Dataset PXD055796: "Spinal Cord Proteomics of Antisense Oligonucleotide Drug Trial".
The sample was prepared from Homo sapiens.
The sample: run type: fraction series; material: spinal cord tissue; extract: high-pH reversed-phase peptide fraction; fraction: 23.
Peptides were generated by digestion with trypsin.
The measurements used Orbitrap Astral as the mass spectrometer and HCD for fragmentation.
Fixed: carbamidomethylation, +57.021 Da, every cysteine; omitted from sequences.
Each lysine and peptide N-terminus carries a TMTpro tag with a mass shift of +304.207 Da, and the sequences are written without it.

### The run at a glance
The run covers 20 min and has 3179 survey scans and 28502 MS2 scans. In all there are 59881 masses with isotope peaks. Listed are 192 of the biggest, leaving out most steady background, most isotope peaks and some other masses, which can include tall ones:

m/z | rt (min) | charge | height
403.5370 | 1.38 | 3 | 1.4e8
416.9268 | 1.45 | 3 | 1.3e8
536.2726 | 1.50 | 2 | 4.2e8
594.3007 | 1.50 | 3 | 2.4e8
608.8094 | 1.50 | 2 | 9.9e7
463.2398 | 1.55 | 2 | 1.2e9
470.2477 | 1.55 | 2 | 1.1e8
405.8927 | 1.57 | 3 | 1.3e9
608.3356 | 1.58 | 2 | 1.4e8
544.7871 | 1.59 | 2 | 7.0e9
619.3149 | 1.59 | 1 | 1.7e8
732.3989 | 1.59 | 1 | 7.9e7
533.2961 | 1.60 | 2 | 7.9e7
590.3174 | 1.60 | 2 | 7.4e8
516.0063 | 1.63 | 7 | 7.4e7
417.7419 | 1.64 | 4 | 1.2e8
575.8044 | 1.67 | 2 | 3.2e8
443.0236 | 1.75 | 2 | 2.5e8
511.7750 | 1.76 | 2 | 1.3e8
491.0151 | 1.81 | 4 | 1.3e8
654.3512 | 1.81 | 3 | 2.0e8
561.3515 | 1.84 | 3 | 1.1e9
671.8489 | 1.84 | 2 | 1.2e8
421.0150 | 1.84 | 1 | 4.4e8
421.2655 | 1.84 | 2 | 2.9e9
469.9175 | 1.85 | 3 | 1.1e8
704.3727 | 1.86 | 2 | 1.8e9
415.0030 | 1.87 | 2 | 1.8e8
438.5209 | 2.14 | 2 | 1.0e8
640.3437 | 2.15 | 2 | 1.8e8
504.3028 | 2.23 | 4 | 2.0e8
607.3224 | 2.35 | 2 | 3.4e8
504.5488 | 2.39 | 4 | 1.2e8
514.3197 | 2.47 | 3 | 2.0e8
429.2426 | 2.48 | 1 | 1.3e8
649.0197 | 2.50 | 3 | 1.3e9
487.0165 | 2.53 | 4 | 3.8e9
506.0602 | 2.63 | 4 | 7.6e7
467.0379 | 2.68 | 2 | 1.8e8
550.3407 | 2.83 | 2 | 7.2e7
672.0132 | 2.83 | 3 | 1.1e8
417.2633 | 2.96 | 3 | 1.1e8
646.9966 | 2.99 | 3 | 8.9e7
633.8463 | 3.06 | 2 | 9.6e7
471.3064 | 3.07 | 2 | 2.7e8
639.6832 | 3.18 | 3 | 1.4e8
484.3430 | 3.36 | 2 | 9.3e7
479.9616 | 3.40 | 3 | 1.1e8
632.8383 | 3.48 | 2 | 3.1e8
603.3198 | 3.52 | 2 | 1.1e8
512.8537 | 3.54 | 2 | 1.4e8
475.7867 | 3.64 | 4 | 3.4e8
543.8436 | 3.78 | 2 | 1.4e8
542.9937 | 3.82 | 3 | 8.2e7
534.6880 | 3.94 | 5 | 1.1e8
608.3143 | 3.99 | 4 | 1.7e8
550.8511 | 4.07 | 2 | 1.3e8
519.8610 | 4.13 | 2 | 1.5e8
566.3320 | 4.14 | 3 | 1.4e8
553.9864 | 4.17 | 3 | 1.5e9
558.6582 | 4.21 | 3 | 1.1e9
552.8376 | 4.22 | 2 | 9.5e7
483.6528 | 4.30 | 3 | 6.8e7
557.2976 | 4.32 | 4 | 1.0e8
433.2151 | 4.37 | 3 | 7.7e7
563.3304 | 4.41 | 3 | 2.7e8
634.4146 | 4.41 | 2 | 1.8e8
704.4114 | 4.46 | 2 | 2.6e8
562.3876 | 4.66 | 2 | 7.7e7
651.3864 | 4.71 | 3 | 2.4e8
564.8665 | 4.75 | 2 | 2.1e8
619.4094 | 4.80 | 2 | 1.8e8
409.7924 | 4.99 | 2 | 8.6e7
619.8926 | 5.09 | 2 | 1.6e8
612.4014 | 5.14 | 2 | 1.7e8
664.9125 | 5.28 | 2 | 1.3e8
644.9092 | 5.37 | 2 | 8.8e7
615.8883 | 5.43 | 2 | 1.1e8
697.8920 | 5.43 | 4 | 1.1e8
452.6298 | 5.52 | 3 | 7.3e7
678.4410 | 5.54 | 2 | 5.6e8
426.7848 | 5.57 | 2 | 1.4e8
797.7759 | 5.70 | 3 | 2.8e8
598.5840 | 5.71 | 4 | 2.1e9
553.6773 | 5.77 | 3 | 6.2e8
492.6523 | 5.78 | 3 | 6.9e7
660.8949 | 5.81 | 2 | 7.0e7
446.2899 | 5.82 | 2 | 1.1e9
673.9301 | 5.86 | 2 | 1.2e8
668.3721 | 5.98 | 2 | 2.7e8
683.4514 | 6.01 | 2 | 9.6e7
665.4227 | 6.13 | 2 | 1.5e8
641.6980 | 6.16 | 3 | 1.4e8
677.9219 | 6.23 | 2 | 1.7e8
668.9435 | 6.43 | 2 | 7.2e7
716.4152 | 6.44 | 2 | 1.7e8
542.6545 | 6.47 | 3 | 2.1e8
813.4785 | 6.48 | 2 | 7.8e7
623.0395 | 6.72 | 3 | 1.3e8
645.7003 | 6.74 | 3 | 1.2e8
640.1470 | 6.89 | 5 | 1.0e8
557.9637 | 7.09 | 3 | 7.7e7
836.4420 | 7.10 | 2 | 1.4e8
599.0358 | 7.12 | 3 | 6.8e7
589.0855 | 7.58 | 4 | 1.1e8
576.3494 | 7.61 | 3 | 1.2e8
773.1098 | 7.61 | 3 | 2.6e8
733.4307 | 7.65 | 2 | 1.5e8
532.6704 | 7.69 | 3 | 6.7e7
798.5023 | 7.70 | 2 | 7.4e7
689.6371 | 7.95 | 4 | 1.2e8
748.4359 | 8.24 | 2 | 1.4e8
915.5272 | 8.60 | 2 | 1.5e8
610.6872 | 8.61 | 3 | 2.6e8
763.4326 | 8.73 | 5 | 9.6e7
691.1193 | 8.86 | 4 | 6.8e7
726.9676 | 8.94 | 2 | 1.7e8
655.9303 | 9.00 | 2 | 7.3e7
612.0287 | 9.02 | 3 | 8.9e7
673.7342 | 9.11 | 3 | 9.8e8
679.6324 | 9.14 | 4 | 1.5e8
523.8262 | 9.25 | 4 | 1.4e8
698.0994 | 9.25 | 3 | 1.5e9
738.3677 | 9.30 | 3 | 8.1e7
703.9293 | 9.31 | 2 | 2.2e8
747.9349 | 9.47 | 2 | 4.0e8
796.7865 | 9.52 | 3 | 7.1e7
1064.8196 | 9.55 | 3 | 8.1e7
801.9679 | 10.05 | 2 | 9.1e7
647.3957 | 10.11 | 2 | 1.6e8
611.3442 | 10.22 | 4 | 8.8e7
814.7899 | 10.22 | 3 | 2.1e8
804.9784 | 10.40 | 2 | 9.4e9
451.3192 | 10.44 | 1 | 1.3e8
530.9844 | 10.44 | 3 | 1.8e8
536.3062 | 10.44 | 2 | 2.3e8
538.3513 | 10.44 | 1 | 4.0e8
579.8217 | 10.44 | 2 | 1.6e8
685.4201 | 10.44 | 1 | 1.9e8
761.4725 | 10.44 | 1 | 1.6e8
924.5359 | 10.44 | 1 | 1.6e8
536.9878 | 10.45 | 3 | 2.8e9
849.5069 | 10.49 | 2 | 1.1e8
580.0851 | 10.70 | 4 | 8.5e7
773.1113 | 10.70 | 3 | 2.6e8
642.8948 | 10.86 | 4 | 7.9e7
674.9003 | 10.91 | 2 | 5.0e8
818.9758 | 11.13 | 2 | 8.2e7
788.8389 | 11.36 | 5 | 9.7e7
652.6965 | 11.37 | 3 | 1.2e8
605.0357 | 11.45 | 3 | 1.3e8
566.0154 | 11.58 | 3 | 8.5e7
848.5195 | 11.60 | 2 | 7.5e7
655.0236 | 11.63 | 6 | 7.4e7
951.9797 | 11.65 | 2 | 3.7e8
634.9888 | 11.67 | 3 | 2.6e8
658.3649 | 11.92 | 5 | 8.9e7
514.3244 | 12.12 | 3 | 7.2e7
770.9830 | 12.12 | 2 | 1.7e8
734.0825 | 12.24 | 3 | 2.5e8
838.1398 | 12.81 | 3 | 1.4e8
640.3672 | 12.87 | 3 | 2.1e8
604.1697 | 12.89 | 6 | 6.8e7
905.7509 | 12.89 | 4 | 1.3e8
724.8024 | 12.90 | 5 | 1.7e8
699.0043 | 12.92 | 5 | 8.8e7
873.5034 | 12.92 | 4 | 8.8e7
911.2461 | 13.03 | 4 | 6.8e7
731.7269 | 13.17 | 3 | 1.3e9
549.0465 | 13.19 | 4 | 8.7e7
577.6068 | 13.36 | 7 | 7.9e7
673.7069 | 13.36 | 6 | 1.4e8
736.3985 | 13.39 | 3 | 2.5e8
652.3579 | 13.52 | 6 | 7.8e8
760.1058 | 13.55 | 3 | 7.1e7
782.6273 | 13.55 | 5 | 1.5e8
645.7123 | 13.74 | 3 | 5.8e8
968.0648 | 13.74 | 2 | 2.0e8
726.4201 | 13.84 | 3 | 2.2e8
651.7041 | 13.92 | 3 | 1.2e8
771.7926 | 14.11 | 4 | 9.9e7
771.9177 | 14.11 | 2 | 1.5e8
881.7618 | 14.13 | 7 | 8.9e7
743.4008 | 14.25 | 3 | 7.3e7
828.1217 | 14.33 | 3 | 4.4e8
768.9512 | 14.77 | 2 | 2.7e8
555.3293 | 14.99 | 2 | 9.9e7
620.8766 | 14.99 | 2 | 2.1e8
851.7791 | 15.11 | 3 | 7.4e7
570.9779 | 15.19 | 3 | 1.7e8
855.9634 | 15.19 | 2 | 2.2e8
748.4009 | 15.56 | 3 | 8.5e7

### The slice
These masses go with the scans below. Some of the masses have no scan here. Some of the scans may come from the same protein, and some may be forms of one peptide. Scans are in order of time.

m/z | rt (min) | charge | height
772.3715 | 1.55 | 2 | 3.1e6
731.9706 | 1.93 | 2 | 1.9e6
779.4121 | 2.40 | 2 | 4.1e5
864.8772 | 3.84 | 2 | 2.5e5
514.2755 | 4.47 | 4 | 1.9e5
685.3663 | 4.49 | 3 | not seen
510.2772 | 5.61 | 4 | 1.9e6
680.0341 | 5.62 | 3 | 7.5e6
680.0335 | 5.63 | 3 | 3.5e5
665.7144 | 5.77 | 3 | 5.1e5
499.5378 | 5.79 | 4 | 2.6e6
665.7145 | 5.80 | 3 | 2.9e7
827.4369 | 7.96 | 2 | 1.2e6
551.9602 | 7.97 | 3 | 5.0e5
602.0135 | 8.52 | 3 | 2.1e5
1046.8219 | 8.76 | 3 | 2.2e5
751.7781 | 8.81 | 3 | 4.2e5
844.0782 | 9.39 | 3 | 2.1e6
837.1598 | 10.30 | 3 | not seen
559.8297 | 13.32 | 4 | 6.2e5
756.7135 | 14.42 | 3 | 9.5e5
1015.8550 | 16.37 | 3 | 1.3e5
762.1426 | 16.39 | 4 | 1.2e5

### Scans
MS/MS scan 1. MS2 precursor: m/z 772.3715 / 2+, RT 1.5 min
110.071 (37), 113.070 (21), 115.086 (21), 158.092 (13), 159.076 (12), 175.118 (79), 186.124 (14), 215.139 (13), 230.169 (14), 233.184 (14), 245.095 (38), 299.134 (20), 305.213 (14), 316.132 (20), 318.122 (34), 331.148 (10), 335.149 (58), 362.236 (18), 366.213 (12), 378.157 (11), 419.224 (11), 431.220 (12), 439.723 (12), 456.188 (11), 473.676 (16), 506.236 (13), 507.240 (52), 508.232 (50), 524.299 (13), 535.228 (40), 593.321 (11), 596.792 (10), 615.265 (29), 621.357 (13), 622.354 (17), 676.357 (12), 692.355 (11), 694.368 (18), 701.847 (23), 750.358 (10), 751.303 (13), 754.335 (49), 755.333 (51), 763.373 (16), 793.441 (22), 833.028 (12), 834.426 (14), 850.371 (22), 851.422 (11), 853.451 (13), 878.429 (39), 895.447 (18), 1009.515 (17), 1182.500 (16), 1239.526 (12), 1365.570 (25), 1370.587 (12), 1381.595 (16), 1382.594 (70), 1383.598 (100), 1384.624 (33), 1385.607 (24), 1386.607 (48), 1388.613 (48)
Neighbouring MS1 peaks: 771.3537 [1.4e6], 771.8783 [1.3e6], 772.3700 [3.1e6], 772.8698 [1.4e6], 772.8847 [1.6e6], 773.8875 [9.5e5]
Peaks accounted for: y(1) +R at 175.118 | y(2) +C at 335.149 | y(4) +AE at 535.228 | y(6) +SE at 751.303 | y(7) +V at 850.371 | y(11) at 1182.500 | b(1) +G at 362.236 | b(4) +SGS at 593.321 | b(5) +T at 694.368 | b(6) +V at 793.441 | b(8) +SE at 1009.515 | y(1)-NH3 at 158.092 | y(2)-NH3 at 318.122 | b(5)-H2O at 676.357 | parent-H2O(2+) at 763.373 | tag ion at 305.213
Shortlist:
* GSGSTVSEAECR (prob. 99%)

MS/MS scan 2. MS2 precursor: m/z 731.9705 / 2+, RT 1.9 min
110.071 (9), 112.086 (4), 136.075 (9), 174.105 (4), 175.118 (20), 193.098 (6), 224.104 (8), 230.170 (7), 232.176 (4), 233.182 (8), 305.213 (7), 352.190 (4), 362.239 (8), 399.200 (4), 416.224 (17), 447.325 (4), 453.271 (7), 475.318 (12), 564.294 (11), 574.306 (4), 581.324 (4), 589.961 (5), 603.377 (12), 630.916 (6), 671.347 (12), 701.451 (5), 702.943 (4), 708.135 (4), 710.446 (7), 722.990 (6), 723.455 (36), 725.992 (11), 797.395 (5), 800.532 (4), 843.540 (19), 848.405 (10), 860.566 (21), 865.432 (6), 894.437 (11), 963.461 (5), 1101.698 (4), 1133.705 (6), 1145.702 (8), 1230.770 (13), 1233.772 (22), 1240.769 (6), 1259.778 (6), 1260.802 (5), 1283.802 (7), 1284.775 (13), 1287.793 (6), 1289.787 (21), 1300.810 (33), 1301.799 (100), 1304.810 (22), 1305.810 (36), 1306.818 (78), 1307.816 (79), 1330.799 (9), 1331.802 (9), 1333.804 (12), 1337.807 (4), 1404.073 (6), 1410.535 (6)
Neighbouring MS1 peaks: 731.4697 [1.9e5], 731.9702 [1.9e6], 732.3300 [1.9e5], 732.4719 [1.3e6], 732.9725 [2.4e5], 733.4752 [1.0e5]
Peaks accounted for: y(1) +R at 175.118 | y(5) at 860.566 | y(7) +LQ at 1101.698 | b(1) +G at 362.239 | b(2) +L at 475.318 | b(3) +Q at 603.377 | y(5)-NH3 at 843.540 | a(2) at 447.325 | parent-NH3(2+) at 723.455 | R-NH3 immonium at 112.086 | tag ion at 305.213
Shortlist:
* GLQPKGVR (prob. 90%)

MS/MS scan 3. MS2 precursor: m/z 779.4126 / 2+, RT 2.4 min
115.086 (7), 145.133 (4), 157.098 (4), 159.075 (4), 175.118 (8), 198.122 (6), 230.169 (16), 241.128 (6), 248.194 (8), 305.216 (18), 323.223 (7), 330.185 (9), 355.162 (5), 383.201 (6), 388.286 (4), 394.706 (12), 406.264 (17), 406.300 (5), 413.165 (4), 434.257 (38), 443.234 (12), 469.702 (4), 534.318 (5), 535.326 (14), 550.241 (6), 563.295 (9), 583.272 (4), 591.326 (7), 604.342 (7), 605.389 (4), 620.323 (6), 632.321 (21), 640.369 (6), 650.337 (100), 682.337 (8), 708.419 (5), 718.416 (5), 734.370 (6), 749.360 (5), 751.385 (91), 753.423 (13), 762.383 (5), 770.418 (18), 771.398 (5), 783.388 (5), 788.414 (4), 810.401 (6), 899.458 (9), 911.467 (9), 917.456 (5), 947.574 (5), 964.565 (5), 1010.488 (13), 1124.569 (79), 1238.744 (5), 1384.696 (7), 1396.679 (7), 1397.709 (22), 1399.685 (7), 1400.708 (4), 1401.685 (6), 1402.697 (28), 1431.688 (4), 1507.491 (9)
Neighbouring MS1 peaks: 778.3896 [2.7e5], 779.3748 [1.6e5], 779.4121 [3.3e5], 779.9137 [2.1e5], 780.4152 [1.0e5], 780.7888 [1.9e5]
Peaks accounted for: y(1) +R at 175.118 | y(5) at 443.234 | y(8) +EVV at 770.418 | y(9) +E at 899.458 | y(11) +PQ at 1124.569 | b(1) +E at 434.257 | b(4) +PQE at 788.414 | b(5) +E at 917.456 | y(10)-NH3 at 1010.488 | b(4)-NH3 at 771.398 | a(1) at 406.264 | internal PQE at 355.162 | internal PQEEV at 583.272 | internal PQEEVV at 682.337 | tag ion at 305.216
Shortlist:
* EPQEEVVPGGGR (prob. 99%)

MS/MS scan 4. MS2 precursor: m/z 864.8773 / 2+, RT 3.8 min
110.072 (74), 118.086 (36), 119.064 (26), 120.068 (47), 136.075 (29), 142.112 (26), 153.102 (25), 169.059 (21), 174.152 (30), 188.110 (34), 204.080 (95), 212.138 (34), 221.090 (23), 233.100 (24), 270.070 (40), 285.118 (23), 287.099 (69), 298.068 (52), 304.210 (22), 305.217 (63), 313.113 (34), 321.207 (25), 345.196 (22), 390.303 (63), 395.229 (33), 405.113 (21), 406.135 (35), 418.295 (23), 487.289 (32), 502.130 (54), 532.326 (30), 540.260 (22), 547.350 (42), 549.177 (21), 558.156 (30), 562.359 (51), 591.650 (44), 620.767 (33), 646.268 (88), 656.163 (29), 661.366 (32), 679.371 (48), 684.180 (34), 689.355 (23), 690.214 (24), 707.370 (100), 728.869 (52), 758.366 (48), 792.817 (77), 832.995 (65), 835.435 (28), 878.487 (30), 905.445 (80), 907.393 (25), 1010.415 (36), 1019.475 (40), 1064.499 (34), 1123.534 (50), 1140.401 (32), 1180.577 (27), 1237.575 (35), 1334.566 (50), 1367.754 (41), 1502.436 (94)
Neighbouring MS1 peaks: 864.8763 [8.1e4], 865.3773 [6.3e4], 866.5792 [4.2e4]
Peaks accounted for: y(1) +V at 118.086 | b(1) +I at 418.295 | b(2) +E at 547.350 | b(3) +C at 707.370 | b(4) +Q at 835.435 | b(6) +DN at 1064.499 | b(3)-H2O at 689.355 | a(1) at 390.303 | a(3) at 679.371 | tag ion at 305.217
Shortlist:
* IECQDNGDGSCAV (prob. 65%)
* anything else (prob. 35%)

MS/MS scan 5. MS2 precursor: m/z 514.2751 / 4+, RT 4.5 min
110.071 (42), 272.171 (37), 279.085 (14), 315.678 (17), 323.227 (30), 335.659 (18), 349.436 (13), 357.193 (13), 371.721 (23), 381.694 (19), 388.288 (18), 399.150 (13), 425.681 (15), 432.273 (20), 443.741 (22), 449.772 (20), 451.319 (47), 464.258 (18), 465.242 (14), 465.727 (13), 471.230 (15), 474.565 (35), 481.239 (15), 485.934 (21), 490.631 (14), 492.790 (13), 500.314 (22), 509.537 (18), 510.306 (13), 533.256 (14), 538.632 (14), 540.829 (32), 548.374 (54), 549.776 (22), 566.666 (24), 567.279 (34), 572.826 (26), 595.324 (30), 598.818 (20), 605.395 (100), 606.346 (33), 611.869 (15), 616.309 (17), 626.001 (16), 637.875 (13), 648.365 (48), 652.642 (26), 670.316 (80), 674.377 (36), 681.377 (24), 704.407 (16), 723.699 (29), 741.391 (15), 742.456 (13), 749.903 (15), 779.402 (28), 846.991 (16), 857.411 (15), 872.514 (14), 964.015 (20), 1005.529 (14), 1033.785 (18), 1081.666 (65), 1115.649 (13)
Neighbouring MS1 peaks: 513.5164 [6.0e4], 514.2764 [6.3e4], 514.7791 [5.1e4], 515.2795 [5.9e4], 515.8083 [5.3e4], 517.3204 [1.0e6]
Peaks accounted for: y(1) +K at 451.319 | y(2) +P at 548.374 | y(3) +G at 605.395 | y(4) +H at 742.456 | y(6)(2+) +GV at 449.772 | y(8)(2+) +M(ox)V at 572.826 | b(4) at 648.365 | b(5) +M at 779.402 | y(8)-CH4SO(2+) at 540.829 | H immonium at 110.071
Shortlist:
* AGTNMMM(ox)VGVHGPK (prob. 90%)
* AGTNMM(ox)MVGVHGPK (prob. 10%)

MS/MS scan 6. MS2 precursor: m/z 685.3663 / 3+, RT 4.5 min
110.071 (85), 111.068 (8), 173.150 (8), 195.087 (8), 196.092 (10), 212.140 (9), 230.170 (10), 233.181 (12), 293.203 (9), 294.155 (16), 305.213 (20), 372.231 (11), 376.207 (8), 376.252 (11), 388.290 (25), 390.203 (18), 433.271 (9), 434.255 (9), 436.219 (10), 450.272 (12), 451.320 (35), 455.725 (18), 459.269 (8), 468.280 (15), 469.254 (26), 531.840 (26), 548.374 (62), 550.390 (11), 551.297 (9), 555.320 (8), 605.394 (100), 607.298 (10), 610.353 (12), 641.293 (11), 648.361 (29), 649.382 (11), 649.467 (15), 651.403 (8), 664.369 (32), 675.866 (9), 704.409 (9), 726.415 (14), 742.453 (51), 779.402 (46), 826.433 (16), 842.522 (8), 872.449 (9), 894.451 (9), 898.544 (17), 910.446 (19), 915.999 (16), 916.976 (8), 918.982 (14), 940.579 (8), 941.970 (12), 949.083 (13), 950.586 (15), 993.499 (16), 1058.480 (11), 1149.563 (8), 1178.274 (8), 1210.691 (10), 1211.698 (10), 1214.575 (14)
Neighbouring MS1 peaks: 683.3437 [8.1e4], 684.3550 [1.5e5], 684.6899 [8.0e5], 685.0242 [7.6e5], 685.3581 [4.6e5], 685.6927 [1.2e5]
Same neutral mass as scan 5, at another charge and at about the same time. Recurring here: that scan's b(4), b(5), y(1), y(2), y(3) and y(4).
Peaks accounted for: y(1) +K at 451.320 | y(2) +P at 548.374 | y(3) +G at 605.394 | y(4) +H at 742.453 | y(6) +GV at 898.544 | b(1) +A at 376.252 | b(2) +G at 433.271 | b(4) +TN at 648.361 | b(5) +M at 779.402 | b(6) +M at 910.446 | internal HG at 195.087 | internal GVH at 294.155 | H immonium at 110.071 | tag ion at 305.213
Shortlist:
* AGTNMMM(ox)VGVHGPK (prob. 98%)

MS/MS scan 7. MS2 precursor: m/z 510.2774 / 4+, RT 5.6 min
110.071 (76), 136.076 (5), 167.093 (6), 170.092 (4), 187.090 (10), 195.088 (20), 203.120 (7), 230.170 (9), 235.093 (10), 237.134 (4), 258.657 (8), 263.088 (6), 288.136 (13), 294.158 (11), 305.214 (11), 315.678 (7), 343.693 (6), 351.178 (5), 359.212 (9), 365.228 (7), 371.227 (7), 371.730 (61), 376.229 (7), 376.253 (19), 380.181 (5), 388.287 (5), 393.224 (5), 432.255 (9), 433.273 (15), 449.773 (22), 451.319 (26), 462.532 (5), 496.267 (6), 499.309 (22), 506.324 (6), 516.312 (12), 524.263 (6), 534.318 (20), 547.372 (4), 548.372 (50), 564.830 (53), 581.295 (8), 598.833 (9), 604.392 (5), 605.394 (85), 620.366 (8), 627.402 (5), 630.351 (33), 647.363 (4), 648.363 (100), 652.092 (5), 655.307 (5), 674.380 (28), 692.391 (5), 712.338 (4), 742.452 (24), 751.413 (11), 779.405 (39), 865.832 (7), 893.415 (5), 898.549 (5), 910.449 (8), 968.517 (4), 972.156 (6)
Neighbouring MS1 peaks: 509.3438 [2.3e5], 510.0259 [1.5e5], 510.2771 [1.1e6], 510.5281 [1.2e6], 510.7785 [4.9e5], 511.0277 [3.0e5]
Relative to scan 5, the neutral mass is about 15.99 Da lighter. Recurring here: scan 5's b(4), b(5), y(1), y(2), y(3), y(4) and y(6)(2+). Moved by the same mass, divided by the ion's charge: scan 5's y(8)(2+) to 564.830.
Peaks accounted for: y(1) +K at 451.319 | y(2) +P at 548.372 | y(3) +G at 605.394 | y(4) +H at 742.452 | y(4)(2+) at 371.730 | y(6) +GV at 898.549 | y(6)(2+) at 449.773 | y(7)(2+) +V at 499.309 | y(8)(2+) +M at 564.830 | y(9)(2+) +M at 630.351 | b(1) +A at 376.253 | b(2) +G at 433.273 | b(3) +T at 534.318 | b(4) +N at 648.363 | b(5) +M at 779.405 | b(6) +M at 910.449 | b(3)-H2O at 516.312 | b(6)-NH3 at 893.415 | a(3) at 506.324 | a(4) at 620.366 | a(5) at 751.413 | internal HG-CO at 167.093 | internal HG at 195.088 | internal MM-CO at 235.093 | internal VH at 237.134 | internal MM at 263.088 | internal MVG at 288.136 | internal GVH at 294.158 | internal GVHG at 351.178 | internal VGVH at 393.224 | H immonium at 110.071 | tag ion at 305.214
Shortlist:
* AGTNMMMVGVHGPK (prob. 99%)

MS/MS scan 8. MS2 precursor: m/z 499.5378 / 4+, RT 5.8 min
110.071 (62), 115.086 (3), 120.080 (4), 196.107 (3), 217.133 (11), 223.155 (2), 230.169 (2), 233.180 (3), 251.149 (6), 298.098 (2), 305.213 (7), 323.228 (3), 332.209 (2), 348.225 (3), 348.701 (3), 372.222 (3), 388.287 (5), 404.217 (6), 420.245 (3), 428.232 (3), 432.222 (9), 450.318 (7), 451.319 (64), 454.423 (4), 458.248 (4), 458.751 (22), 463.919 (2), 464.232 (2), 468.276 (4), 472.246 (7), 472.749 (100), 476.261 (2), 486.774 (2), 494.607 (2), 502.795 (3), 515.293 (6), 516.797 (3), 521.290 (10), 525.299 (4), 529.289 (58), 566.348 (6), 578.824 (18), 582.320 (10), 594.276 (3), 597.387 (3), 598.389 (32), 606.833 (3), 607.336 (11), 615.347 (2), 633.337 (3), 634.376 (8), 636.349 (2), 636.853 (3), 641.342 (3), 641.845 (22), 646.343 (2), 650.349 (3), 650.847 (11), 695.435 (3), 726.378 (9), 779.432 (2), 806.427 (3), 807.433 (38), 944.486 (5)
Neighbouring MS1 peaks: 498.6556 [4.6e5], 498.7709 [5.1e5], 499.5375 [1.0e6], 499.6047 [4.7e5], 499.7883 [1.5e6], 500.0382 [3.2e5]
Peaks accounted for: y(1) +K at 451.319 | y(2) +F at 598.389 | y(3) +P at 695.435 | y(3)(2+) at 348.225 | y(5)(2+) +GS at 420.245 | b(1) +Y at 468.276 | b(2) +G at 525.299 | b(3) +G at 582.320 | b(5) +PQ at 807.433 | b(6) +H at 944.486 | b(6)(2+) at 472.749 | b(7)(2+) +I at 529.289 | b(8)(2+) +V at 578.824 | b(9)(2+) +G at 607.336 | b(10)(2+) +S at 650.847 | b(6)-NH3(2+) at 464.232 | b(10)-H2O(2+) at 641.845 | a(5) at 779.432 | internal HI-CO at 223.155 | internal HI at 251.149 | internal PQHI at 476.261 | H immonium at 110.071 | F immonium at 120.080 | tag ion at 305.213
Shortlist:
* YGGPQHIVGSPFK (prob. 99%)

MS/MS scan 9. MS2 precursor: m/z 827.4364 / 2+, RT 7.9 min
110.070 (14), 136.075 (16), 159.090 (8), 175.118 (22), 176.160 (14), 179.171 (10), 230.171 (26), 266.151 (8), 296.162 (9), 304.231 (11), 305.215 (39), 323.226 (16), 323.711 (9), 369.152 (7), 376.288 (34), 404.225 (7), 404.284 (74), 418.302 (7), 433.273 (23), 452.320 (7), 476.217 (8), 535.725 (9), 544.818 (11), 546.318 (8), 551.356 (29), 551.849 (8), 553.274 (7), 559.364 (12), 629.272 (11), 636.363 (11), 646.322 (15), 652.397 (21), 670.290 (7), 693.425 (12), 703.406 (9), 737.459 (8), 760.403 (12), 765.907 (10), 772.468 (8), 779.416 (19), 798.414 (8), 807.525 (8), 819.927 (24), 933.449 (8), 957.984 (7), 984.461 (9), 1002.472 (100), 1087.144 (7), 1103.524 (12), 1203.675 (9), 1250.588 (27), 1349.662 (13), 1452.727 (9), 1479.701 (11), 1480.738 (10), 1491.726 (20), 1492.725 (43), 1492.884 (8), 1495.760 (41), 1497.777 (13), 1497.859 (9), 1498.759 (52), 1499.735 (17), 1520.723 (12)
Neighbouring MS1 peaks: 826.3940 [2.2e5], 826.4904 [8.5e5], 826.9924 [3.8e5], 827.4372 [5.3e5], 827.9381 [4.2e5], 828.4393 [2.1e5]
Peaks accounted for: y(1) +R at 175.118 | y(4) +AAS at 404.225 | y(8) at 646.322 | y(10) +WT at 933.449 | y(11) +S(-h2o) at 1002.472 | y(12) +T at 1103.524 | y(13) +F at 1250.588 | b(1) +V at 404.284 | b(2) +F at 551.356 | b(3) +T at 652.397 | y(11)-H2O at 984.461 | b(4)-H2O at 703.406 | a(1) at 376.288 | W immonium at 159.090 | tag ion at 305.215
Shortlist:
* VFTS(-h2o)WTGGGAAASR (prob. 90%)

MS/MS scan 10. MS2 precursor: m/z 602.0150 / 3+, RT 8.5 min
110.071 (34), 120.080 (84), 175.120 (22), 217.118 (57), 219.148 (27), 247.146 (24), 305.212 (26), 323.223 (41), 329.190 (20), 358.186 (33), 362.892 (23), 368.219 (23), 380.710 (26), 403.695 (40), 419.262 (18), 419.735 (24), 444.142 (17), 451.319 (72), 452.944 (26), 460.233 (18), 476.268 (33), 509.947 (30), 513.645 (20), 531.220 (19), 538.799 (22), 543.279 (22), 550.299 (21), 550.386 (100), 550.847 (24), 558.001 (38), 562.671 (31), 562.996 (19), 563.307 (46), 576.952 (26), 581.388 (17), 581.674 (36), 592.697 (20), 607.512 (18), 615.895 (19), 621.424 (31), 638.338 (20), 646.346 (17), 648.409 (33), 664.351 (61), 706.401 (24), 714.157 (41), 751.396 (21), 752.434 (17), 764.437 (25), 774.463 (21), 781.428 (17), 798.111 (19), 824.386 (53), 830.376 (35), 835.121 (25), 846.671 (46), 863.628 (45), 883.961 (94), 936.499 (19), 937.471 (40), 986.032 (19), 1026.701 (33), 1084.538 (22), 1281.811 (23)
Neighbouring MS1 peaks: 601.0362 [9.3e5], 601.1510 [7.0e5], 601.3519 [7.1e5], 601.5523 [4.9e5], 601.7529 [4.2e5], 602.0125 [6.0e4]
Peaks accounted for: y(1) +K at 451.319 | y(2) +V at 550.386 | y(3) +A at 621.424 | b(3) +NSG at 563.307 | b(4) +T at 664.351 | b(5) +C at 824.386 | b(6) +L at 937.471 | b(7) +F at 1084.538 | b(4)-H2O at 646.346 | F immonium at 120.080 | tag ion at 305.212
Shortlist:
* NSGTCLFVAVK (prob. 99%)

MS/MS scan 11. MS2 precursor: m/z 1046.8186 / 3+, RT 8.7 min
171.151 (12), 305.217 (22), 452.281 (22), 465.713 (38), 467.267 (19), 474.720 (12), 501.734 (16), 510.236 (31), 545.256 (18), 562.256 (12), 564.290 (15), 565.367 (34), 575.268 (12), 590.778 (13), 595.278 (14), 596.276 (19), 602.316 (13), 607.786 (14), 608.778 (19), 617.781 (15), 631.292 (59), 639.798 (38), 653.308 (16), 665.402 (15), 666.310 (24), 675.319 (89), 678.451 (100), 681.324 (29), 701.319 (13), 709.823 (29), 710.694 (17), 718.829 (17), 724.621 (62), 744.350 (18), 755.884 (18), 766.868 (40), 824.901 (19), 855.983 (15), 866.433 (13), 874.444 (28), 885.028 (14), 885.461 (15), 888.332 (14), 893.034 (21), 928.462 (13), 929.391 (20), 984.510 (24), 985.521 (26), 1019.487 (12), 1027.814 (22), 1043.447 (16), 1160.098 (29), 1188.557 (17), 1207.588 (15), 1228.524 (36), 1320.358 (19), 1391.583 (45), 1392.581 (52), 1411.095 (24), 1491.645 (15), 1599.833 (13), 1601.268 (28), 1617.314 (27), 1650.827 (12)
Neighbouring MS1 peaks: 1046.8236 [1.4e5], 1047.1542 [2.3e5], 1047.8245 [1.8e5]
Peaks accounted for: y(9) at 1228.524 | y(10) +Y at 1391.583 | b(2) +HC at 602.316 | b(6)(2+) at 474.720 | b(7) +A at 1019.487 | b(7)(2+) at 510.236 | b(10)(2+) +STA at 639.798 | b(11)(2+) +A at 675.319 | b(12)(2+) +S at 718.829 | b(14)(2+) +IV at 824.901 | b(15)(2+) +V at 874.444 | b(6)-H2O(2+) at 465.713 | b(9)-H2O(2+) at 595.278 | b(11)-H2O(2+) at 666.310 | b(12)-H2O(2+) at 709.823 | tag ion at 305.217 | y(10) isotope at 1392.581
Shortlist:
* HCGMGTASTAASIVVYWNYQNSTCR (prob. 85%)
* anything else (prob. 15%)

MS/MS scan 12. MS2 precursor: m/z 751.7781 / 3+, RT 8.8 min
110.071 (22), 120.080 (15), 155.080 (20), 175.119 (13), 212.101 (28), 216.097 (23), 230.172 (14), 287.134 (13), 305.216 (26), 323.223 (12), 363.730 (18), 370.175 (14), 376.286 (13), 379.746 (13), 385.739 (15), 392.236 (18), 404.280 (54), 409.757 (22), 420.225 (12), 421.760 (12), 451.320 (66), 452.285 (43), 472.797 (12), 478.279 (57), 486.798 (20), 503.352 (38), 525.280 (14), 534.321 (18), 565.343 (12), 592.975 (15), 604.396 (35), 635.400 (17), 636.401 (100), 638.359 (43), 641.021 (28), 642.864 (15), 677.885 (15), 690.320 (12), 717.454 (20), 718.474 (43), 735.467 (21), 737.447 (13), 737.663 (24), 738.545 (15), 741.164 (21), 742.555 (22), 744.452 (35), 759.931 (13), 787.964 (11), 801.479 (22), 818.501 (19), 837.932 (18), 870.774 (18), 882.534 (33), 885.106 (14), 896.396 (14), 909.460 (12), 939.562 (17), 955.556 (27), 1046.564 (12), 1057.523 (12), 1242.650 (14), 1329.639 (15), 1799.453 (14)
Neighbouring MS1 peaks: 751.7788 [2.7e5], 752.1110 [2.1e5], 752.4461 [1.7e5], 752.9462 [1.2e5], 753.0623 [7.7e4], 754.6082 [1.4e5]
Peaks accounted for: y(1) +K at 451.320 | y(3) +GQ at 636.401 | y(4) +V at 735.467 | y(5) +F at 882.534 | b(1) +V at 404.280 | b(2) +V at 503.352 | b(3) +T at 604.396 | b(5) +R(cit)G at 818.501 | b(5)(2+) at 409.757 | b(7)(2+) +PG at 486.798 | b(12)(2+) at 759.931 | y(4)-H2O at 717.454 | b(4)-NH3 at 744.452 | b(5)-NH3 at 801.479 | b(7)-NH3 at 955.556 | b(7)-NH3(2+) at 478.279 | b(8)-H2O(2+) at 534.321 | b(11)-NH3(2+) at 677.885 | a(1) at 376.286 | internal GP at 155.080 | internal GPG at 212.101 | internal SQ at 216.097 | internal SQA at 287.134 | F immonium at 120.080 | tag ion at 305.216
Shortlist:
* VVTR(cit)GPGLSQAFVGQK (prob. 90%)

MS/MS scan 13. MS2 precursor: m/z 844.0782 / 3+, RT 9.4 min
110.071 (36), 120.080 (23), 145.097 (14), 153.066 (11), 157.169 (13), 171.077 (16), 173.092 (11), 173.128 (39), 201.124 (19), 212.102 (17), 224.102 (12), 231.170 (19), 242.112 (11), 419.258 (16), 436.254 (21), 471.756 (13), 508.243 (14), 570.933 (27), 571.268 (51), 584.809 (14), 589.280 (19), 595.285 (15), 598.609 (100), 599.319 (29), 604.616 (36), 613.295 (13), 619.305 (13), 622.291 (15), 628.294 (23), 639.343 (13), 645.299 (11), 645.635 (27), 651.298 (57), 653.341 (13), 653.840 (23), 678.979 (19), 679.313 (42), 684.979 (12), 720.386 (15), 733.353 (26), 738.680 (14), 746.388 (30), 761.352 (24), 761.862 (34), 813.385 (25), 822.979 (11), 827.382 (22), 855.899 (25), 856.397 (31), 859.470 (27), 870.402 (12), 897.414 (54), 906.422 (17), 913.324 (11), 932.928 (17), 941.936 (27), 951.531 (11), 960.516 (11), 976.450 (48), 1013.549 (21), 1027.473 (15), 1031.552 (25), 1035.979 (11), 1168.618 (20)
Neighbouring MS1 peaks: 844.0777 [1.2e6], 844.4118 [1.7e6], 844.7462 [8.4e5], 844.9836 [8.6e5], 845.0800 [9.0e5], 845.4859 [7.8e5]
Peaks accounted for: y(2) +IV at 231.170 | b(1) +M at 436.254 | b(2) +Y at 599.319 | b(3) +F at 746.388 | b(4) +L at 859.470 | b(5) +T at 960.516 | b(6) +A at 1031.552 | b(7) +H at 1168.618 | b(7)(2+) at 584.809 | b(8)(2+) +H at 653.341 | b(9)(2+) +C at 733.353 | b(10)(2+) +G at 761.862 | b(11)(2+) +M at 827.382 | b(12)(2+) +G at 855.899 | b(13)(2+) +T at 906.422 | b(14)(2+) +A at 941.936 | b(16)(2+) +ST at 1035.979 | b(6)-H2O at 1013.549 | b(13)-H2O(2+) at 897.414 | b(14)-H2O(2+) at 932.928 | b(15)-H2O(2+) at 976.450 | H immonium at 110.071 | F immonium at 120.080 | b(12)(2+) isotope at 856.397
Shortlist:
* MYFLTAHHCGMGTASTAASIV (prob. 99%)

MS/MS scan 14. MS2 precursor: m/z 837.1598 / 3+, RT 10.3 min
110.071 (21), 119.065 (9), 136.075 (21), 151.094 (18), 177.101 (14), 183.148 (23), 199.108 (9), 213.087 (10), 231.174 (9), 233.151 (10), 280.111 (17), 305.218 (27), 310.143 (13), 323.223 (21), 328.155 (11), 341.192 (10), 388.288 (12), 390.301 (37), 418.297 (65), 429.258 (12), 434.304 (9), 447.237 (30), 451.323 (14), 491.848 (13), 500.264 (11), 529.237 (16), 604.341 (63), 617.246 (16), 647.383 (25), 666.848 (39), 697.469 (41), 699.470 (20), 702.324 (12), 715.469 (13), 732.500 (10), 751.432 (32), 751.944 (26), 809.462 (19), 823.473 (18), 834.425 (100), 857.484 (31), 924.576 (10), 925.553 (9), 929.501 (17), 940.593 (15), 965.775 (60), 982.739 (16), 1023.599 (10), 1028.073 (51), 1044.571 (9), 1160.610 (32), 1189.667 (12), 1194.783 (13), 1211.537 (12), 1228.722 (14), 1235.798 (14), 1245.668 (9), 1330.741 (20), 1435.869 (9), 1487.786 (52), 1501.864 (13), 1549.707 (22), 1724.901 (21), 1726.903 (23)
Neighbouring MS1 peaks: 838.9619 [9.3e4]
Peaks accounted for: y(1) +K at 451.323 | y(3)(2+) +KV at 491.848 | y(5) +PD at 1194.783 | y(7) +CF at 1501.864 | y(7)(2+) at 751.432 | y(9)(2+) +PD at 857.484 | b(1) +I at 418.297 | b(4) +LPA at 699.470 | a(1) at 390.301
Shortlist:
* ILPAPPDCFPDKVK (prob. 99%)

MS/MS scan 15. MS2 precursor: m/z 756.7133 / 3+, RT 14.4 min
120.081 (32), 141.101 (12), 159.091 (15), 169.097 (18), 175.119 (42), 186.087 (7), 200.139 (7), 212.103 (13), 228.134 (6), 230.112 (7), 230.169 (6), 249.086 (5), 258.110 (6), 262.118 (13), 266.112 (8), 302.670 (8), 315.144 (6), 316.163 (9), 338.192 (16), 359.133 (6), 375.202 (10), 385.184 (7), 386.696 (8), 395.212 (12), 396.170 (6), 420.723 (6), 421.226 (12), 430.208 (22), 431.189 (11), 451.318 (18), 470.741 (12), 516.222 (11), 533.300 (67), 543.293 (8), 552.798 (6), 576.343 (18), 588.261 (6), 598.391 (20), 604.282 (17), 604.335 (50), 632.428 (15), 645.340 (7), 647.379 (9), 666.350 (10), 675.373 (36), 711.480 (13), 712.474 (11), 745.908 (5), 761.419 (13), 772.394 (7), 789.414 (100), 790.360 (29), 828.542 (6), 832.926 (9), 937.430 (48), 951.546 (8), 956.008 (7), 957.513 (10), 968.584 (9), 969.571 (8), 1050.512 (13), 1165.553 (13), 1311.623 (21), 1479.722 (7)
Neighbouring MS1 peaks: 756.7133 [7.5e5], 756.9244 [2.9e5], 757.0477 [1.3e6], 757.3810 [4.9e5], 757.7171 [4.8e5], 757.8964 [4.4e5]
Peaks accounted for: y(1) +R at 175.119 | y(5) at 604.282 | y(6) +W at 790.360 | y(7) +F at 937.430 | y(8) +L at 1050.512 | y(10) +FN at 1311.623 | y(12) +PA at 1479.722 | b(2) +NN at 533.300 | b(3) +A at 604.335 | b(4) +A at 675.373 | b(5) +N at 789.414 | b(7) +PA at 957.513 | y(4)-NH3 at 516.222 | b(5)-NH3 at 772.394 | a(3) at 576.343 | a(4) at 647.379 | a(5) at 761.419 | internal PA-CO at 141.101 | internal PA at 169.097 | internal NA at 186.087 | internal NL-CO at 200.139 | internal NP at 212.103 | internal NL at 228.134 | internal FN at 262.118 | internal WAG at 315.144 | internal PAF at 316.163 | internal GWD at 359.133 | internal FNL at 375.202 | internal NPAF at 430.208 | internal PAFNL at 543.293 | F immonium at 120.081 | W immonium at 159.091
Shortlist:
* NNAANPAFNLFWAGWDR (prob. 99%)

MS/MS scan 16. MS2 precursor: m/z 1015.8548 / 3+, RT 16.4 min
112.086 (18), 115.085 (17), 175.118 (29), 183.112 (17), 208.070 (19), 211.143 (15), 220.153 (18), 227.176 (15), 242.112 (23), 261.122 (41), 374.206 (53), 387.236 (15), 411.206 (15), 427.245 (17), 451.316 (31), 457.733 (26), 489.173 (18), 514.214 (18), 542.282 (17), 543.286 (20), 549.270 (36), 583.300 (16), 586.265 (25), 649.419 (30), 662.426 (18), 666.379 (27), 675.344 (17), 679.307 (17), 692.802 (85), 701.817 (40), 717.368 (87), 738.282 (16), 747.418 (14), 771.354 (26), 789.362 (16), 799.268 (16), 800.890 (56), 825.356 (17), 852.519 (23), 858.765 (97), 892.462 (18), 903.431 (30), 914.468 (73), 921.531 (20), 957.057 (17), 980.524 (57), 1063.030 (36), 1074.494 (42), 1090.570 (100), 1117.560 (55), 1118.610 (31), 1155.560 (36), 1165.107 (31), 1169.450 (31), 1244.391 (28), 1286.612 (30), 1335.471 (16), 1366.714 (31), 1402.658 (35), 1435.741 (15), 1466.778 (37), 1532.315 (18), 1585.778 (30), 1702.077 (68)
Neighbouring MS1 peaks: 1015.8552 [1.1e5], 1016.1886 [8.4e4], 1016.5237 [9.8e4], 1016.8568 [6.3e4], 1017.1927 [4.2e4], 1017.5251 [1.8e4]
Peaks accounted for: y(1) +R at 175.118 | y(6) at 717.368 | y(9) +PYL at 1090.570 | b(5) at 914.468 | b(6) +C at 1074.494 | R-NH3 immonium at 112.086
Shortlist:
* NFSNFCNVDVVEILPYLPCLTAR (prob. 90%)

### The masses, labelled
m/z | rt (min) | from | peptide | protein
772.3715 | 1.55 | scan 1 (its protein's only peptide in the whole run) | GSGSTVSEAECR | PHF24 (rests on one peptide)
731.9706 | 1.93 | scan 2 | GLQPKGVR | FLNC (or a close relative)
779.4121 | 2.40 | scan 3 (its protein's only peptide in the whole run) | EPQEEVVPGGGR | TAC3 (rests on one peptide)
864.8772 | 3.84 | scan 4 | IECQDNGDGSCAV (uncertain) | FLNC, if the peptide is right
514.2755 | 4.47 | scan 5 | AGTNMMM(ox)VGVHGPK (site uncertain) | FLNC
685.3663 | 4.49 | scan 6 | AGTNMMM(ox)VGVHGPK | FLNC
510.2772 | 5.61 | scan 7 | AGTNMMMVGVHGPK | FLNC
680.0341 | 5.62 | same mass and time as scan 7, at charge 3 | AGTNMMMVGVHGPK | FLNC
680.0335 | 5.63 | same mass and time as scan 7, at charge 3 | AGTNMMMVGVHGPK | FLNC
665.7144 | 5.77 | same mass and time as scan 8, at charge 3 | YGGPQHIVGSPFK | FLNC
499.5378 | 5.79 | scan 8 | YGGPQHIVGSPFK | FLNC
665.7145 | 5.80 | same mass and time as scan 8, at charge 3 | YGGPQHIVGSPFK | FLNC
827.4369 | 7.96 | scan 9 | VFTS(-h2o)WTGGGAAASR | Protease 1 (P15636) of Achromobacter lyticus, a contaminant
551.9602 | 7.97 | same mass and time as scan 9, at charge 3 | VFTS(-h2o)WTGGGAAASR | Protease 1 (P15636) of Achromobacter lyticus, a contaminant
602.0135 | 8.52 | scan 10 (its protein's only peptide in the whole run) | NSGTCLFVAVK | CDC42BPB (rests on one peptide)
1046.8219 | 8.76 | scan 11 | HCGMGTASTAASIVVYWNYQNSTCR | Protease 1 (P15636) of Achromobacter lyticus, a contaminant
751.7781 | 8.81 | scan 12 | VVTR(cit)GPGLSQAFVGQK | FLNC
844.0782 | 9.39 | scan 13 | MYFLTAHHCGMGTASTAASIV | Protease 1 (P15636) of Achromobacter lyticus, a contaminant
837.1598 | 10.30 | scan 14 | ILPAPPDCFPDKVK | FLNC
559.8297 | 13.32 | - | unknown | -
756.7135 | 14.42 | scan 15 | NNAANPAFNLFWAGWDR | Protease 1 (P15636) of Achromobacter lyticus, a contaminant
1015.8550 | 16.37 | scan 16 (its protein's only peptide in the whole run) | NFSNFCNVDVVEILPYLPCLTAR | MAVS (rests on one peptide)
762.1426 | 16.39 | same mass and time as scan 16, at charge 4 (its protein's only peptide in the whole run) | NFSNFCNVDVVEILPYLPCLTAR | MAVS (rests on one peptide)

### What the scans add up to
- Scans 2, 5, 6, 7, 8, 12 and 14: 5 peptides of Filamin-C (FLNC, Q14315). These scans cover residues 483-490, 658-671, 2577-2589, 2638-2653 and 2663-2676 of its 2725 residues. 1 of the peptides could also come from a close relative. Scan 4 may belong here too.
- Scans 9, 11, 13 and 15: 4 peptides of Protease 1 (P15636, Achromobacter lyticus), a common contaminant. These scans cover residues 255-286, 325-341 and 435-448 of its 653 residues.